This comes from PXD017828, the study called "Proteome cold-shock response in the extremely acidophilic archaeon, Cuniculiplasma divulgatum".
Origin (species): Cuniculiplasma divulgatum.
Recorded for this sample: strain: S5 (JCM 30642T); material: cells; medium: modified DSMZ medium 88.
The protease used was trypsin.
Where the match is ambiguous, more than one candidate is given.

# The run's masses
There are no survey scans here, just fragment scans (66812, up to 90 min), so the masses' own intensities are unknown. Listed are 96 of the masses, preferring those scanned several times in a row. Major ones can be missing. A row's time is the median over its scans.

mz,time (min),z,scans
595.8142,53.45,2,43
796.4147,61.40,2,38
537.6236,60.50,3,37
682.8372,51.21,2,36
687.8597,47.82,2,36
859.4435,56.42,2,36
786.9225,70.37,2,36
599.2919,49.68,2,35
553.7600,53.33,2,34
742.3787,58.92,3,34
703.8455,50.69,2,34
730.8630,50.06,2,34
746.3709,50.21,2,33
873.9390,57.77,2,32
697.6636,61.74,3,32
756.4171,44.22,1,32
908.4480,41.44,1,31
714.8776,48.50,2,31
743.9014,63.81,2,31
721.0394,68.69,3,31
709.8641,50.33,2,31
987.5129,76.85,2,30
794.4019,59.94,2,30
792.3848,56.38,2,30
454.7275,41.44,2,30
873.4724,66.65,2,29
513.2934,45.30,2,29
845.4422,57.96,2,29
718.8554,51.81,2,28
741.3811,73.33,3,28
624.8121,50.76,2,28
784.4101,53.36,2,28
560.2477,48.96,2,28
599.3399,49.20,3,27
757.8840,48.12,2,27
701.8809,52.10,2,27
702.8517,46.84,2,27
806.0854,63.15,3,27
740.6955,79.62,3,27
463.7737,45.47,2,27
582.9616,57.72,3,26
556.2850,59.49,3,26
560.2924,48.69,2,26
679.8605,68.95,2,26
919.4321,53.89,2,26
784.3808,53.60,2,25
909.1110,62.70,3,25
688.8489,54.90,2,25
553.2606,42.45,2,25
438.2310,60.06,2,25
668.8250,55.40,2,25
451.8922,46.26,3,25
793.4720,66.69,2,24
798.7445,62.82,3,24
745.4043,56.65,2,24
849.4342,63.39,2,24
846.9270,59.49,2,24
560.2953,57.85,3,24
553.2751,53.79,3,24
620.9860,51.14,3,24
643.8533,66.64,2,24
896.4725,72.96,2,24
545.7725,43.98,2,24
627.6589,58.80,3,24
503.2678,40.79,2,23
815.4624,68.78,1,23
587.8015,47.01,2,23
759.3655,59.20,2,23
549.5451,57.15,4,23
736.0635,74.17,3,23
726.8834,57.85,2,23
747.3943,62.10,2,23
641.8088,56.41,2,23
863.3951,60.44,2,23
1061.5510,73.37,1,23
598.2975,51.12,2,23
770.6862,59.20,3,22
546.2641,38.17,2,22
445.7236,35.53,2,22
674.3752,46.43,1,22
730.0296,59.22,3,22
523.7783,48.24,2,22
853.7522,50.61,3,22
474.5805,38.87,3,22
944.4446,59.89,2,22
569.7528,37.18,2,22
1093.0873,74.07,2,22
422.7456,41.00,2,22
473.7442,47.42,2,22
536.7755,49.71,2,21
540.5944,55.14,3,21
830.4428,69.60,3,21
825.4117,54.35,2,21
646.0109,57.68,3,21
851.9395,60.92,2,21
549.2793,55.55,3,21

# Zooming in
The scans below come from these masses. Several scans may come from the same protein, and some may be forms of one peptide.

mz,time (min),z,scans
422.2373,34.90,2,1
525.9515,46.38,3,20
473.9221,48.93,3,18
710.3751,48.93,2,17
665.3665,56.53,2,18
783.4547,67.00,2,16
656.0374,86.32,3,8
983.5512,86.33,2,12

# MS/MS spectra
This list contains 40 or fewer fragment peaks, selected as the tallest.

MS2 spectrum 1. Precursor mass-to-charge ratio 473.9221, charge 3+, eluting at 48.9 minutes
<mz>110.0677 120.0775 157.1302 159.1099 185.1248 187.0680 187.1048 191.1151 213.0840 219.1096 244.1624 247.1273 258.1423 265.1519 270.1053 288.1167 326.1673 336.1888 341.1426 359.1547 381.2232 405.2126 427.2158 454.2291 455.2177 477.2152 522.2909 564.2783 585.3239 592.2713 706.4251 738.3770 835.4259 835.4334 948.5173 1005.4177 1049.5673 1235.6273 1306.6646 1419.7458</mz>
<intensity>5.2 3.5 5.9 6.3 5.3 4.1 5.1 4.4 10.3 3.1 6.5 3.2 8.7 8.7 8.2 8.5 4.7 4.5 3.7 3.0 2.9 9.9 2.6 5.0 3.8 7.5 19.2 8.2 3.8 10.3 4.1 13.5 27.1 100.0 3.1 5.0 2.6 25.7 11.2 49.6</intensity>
Candidate: LAGETLPDLEHPK
Conf.: secure, 99%
Protein: 2-oxoglutarate synthase subunit KorA (CPM_1378, A0A1N5VI61)
Ions assigned: 835.43 y7, 1419.75 parent, 1235.63 y11, 738.38 y6, 1306.66 y12, 592.27 int PDLEH, 288.12 int GET, 244.16 y2, 185.12 b2, 454.23 b5-H2O, 191.12 y3 2+, 585.32 b6, 247.13 y4-NH3 2+, 948.52 y8, 359.15 int AGET, 381.22 y3, 427.22 int TLPD, 1049.57 y9

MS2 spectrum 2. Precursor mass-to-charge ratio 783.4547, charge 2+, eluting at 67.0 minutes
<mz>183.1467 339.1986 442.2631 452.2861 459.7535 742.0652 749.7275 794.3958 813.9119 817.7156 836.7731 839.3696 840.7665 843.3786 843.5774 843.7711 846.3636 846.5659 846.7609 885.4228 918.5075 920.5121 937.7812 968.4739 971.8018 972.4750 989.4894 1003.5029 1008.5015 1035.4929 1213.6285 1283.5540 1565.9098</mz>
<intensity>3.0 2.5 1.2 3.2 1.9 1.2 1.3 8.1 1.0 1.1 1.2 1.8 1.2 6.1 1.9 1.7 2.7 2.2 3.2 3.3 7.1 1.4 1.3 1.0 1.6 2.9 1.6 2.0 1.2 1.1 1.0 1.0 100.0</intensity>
Candidate: GAIPIPVPFNSVVQK
Conf.: uncertain, 60%
Runners-up: something else - uncertain, 40%
Protein: 2-oxoglutarate synthase subunit KorA (CPM_1378, A0A1N5VI61), if the peptide is right
Ions assigned: 1565.91 parent, 918.51 y8, 452.29 b5, 339.20 b4, 459.75 y8 2+

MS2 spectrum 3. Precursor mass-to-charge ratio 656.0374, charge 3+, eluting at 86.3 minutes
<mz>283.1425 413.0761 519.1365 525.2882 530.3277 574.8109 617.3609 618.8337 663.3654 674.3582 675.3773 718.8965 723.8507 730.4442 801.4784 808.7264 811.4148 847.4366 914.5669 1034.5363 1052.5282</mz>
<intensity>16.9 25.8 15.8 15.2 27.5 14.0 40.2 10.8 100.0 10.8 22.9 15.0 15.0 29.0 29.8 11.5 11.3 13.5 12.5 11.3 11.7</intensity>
Candidate: YFNTLGAALTLAISGVNIK
Conf.: probable, 90%
Protein: 2-oxoglutarate synthase subunit KorA (CPM_1378, A0A1N5VI61)
Ions assigned: 617.36 y6, 801.48 y8, 730.44 y7, 530.33 y5, 283.14 a2, 914.57 y9, 1052.53 b10, 1034.54 b10-H2O

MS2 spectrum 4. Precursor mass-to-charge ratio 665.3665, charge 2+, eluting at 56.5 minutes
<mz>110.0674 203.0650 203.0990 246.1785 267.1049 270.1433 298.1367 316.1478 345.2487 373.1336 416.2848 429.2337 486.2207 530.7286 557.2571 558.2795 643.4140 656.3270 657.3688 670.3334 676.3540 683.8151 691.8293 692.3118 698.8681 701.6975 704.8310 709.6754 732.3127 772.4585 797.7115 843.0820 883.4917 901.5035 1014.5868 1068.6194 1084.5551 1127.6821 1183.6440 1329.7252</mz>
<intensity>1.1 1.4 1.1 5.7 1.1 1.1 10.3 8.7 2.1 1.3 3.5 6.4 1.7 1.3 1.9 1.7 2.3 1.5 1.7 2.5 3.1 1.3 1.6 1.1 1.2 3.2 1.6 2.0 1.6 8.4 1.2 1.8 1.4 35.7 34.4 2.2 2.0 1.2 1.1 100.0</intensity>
Candidate: DSIIEENIAVVK
Conf.: secure, 99%
Protein: 2-oxoglutarate synthase subunit KorA (CPM_1378, A0A1N5VI61)
Ions assigned: 1329.73 parent, 901.50 y8, 1014.59 y9, 298.14 b3-H2O, 316.15 b3, 772.46 y7, 429.23 b4, 246.18 y2, 416.28 y4, 643.41 y6, 345.25 y3, 1084.56 b10, 486.22 int IEEN, 558.28 b5, 883.49 y8-H2O, 203.07 b2, 373.13 int EEN, 1127.68 y10, 1183.64 b11

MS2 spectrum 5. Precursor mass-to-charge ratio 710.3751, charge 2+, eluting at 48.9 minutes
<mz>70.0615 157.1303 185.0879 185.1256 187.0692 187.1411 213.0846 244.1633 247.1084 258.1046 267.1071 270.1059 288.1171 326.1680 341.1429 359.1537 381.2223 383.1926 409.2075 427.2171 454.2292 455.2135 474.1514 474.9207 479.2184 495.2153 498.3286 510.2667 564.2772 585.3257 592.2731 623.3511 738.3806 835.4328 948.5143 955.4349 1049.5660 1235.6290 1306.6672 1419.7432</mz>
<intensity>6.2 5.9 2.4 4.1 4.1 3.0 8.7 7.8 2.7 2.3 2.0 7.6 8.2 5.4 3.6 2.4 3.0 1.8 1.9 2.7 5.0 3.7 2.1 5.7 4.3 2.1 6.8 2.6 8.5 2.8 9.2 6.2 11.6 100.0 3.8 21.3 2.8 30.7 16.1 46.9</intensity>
The same neutral mass as scan 1, at another charge and at about the same time. Recurring here: that scan's y2, y3, y6, y7, y8, y9, y11 and y12.
Candidate: LAGETLPDLEHPK
Conf.: secure, 99%
Protein: 2-oxoglutarate synthase subunit KorA (CPM_1378, A0A1N5VI61)
Ions assigned: 835.43 y7, 1419.74 parent, 1235.63 y11, 1306.67 y12, 738.38 y6, 592.27 int PDLEH, 288.12 int GET, 244.16 y2, 623.35 y5, 454.23 b5-H2O, 185.13 b2, 948.51 y8, 455.21 int PDLE, 381.22 y3, 1049.57 y9, 585.33 b6, 427.22 int TLPD, 510.27 y4, 359.15 int AGET, 267.11 int EH

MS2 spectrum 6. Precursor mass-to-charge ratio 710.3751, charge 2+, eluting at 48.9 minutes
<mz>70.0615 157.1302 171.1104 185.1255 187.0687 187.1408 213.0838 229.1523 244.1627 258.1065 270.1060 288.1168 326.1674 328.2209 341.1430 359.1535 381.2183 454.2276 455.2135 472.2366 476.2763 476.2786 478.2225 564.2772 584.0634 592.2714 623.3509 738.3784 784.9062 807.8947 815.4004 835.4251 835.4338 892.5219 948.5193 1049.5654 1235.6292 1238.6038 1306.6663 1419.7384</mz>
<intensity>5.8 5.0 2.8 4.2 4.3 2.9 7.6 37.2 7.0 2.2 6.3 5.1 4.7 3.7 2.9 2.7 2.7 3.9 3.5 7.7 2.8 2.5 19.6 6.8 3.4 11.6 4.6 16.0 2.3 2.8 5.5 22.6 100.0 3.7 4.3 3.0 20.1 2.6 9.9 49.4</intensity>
The same precursor as scan 5 and at about the same time. Recurring here: that scan's y3, y5, y6, y7, y8, y9, y11 and y12.
Candidate: LAGETLPDLEHPK
Conf.: secure, 99%
Protein: 2-oxoglutarate synthase subunit KorA (CPM_1378, A0A1N5VI61)
Ions assigned: 835.43 y7, 1235.63 y11, 738.38 y6, 592.27 int PDLEH, 1306.67 y12, 472.24 b5, 244.16 y2, 270.11 int GET-H2O, 288.12 int GET, 623.35 y5, 948.52 y8, 185.13 b2, 454.23 b5-H2O, 455.21 int PDLE, 1049.57 y9, 381.22 y3, 359.15 int AGET, 258.11 int AGE

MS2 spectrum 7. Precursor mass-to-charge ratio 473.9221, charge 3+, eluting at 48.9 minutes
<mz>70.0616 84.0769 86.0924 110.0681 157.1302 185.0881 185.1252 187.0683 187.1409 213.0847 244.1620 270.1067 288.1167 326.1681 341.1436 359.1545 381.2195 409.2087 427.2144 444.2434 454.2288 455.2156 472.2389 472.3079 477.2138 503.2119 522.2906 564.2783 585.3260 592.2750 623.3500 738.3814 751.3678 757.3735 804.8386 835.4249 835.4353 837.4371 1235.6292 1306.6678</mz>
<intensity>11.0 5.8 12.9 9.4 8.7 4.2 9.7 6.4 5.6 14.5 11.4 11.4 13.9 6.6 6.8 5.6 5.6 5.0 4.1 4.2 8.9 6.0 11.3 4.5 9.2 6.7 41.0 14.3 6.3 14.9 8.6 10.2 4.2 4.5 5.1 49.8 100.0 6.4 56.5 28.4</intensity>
The same precursor as scan 1 and at about the same time. Shared peaks include scan 1's b2, b6, y2, y3, y6, y7, y11 and y12.
Candidate: LAGETLPDLEHPK
Conf.: secure, 99%
Protein: 2-oxoglutarate synthase subunit KorA (CPM_1378, A0A1N5VI61)
Ions assigned: 835.44 y7, 1235.63 y11, 1306.67 y12, 592.28 int PDLEH, 288.12 int GET, 270.11 int GET-H2O, 244.16 y2, 472.24 b5, 738.38 y6, 185.13 b2, 454.23 b5-H2O, 623.35 y5, 326.17 int LPD, 585.33 b6, 455.22 int PDLE, 381.22 y3, 359.15 int AGET, 409.21 y7-H2O 2+, 444.24 a5

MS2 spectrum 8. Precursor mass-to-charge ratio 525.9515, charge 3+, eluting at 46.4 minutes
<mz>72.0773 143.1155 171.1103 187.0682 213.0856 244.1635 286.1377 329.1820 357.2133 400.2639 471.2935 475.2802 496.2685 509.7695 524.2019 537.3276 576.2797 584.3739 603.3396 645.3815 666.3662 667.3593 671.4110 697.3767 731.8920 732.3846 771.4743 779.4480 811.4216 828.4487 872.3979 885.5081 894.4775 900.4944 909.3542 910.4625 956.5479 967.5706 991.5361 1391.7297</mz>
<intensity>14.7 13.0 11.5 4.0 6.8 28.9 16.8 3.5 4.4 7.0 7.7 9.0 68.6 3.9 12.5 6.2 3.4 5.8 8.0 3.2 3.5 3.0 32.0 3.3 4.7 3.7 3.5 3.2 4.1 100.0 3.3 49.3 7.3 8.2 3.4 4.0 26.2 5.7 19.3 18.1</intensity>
Compared with scan 1, the neutral mass is about 156.09 Da heavier. Shifted by that mass: that scan's y6 to 894.48 (y7 here), y7 to 991.54 (y8 here), y11 to 1391.73 (y12 here).
Candidate: LAGETLPDLEHPKR
Conf.: secure, 99%
Protein: 2-oxoglutarate synthase subunit KorA (CPM_1378, A0A1N5VI61)
Ions assigned: 496.27 y8 2+, 991.54 y8, 1391.73 y12, 603.34 y10 2+, 894.48 y7, 400.26 y3, 537.33 y4, 731.89 y13 2+, 666.37 y5, 779.45 y6

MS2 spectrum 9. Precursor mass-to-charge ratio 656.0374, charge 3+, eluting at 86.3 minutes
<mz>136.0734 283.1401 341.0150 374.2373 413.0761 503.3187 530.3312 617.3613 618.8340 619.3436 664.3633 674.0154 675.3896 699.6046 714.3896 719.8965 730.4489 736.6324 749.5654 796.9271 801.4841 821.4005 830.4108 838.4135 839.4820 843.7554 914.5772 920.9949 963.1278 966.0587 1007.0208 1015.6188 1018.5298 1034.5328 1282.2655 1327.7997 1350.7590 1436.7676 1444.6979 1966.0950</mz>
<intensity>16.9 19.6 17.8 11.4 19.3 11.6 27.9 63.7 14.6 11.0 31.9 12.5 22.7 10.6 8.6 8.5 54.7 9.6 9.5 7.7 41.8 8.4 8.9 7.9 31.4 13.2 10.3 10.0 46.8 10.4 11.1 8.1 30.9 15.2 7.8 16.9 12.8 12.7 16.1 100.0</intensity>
The same precursor as scan 3 and at about the same time. Shared peaks include that scan's y5, y6, y7, y8 and y9.
Candidate: YFNTLGAALTLAISGVNIK
Conf.: secure, 99%
Protein: 2-oxoglutarate synthase subunit KorA (CPM_1378, A0A1N5VI61)
Ions assigned: 1966.10 parent, 617.36 y6, 730.45 y7, 801.48 y8, 530.33 y5, 136.07 Imm-Y, 1327.80 y14, 1034.53 b10-H2O, 1436.77 b14, 374.24 y3, 914.58 y9, 1015.62 y10, 838.41 b8

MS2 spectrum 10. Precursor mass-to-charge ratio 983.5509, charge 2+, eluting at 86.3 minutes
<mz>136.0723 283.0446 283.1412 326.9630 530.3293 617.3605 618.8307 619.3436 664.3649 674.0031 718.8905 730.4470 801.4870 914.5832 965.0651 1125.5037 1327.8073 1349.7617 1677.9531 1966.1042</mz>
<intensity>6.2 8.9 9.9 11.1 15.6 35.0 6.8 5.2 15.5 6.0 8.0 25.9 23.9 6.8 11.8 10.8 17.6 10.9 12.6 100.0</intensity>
Same neutral mass as scan 3, in a different charge state and at about the same time. Recurring here: scan 3's y5, y6, y7, y8 and y9.
Candidate: YFNTLGAALTLAISGVNIK
Conf.: probable, 90%
Protein: 2-oxoglutarate synthase subunit KorA (CPM_1378, A0A1N5VI61)
Ions assigned: 1966.10 parent, 617.36 y6, 730.45 y7, 801.49 y8, 1327.81 y14, 530.33 y5, 1349.76 b13, 283.14 a2, 914.58 y9

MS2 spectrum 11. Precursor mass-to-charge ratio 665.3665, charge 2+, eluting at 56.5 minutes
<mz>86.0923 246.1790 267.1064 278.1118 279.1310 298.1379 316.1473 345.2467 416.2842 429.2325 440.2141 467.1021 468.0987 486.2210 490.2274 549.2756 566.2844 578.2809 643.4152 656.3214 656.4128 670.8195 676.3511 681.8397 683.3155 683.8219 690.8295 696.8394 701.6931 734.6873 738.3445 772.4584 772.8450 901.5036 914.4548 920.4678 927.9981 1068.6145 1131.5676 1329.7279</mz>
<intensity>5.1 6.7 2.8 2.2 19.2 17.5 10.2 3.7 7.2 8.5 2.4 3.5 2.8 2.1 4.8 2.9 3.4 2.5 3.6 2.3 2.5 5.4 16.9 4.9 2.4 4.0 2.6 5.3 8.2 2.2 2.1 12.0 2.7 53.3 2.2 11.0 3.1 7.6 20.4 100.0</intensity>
The same precursor as scan 4 and at about the same time. Recurring here: scan 4's b3, b4, y2, y3, y4, y6, y7 and y8.
Candidate: DSIIEENIAVVK
Conf.: secure, 99%
Protein: 2-oxoglutarate synthase subunit KorA (CPM_1378, A0A1N5VI61)
Ions assigned: 1329.73 parent, 901.50 y8, 298.14 b3-H2O, 772.46 y7, 316.15 b3, 429.23 b4, 416.28 y4, 246.18 y2, 345.25 y3, 643.42 y6, 914.45 b8, 486.22 int IEEN

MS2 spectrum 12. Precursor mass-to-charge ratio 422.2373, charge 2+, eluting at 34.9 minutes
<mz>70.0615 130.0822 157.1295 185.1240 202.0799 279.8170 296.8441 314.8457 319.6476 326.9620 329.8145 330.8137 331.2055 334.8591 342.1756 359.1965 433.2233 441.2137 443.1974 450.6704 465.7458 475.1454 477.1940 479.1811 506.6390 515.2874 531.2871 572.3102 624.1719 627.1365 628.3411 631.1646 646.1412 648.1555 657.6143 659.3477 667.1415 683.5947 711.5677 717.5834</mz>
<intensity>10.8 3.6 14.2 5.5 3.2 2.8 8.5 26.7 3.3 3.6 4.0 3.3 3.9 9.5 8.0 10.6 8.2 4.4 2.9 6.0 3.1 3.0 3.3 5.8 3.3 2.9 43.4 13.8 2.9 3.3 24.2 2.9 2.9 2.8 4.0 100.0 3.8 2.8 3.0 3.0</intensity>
Candidate: AISGGVPSR
Conf.: probable, 90%
Protein: 2-oxoglutarate synthase subunit KorA (CPM_1378, A0A1N5VI61)
Ions assigned: 659.35 y7, 572.31 y6, 342.18 y3-NH3, 515.29 y5

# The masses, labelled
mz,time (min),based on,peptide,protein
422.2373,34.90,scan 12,AISGGVPSR,2-oxoglutarate synthase subunit KorA (A0A1N5VI61)
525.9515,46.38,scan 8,LAGETLPDLEHPKR,2-oxoglutarate synthase subunit KorA (A0A1N5VI61)
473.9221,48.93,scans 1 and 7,LAGETLPDLEHPK,2-oxoglutarate synthase subunit KorA (A0A1N5VI61)
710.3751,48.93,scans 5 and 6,LAGETLPDLEHPK,2-oxoglutarate synthase subunit KorA (A0A1N5VI61)
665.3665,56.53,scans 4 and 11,DSIIEENIAVVK,2-oxoglutarate synthase subunit KorA (A0A1N5VI61)
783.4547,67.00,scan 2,GAIPIPVPFNSVVQK (uncertain),"2-oxoglutarate synthase subunit KorA (A0A1N5VI61), if the peptide is right"
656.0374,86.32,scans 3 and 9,YFNTLGAALTLAISGVNIK,2-oxoglutarate synthase subunit KorA (A0A1N5VI61)
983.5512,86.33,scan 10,YFNTLGAALTLAISGVNIK,2-oxoglutarate synthase subunit KorA (A0A1N5VI61)

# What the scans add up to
- Scans 1, 3, 4, 5, 6, 7, 8, 9, 10, 11 and 12: 5 peptides of 2-oxoglutarate synthase subunit KorA (CPM_1378, A0A1N5VI61). These scans cover residues 157-184, 198-209 and 220-233 of its 634 residues. Scan 2 may belong here too.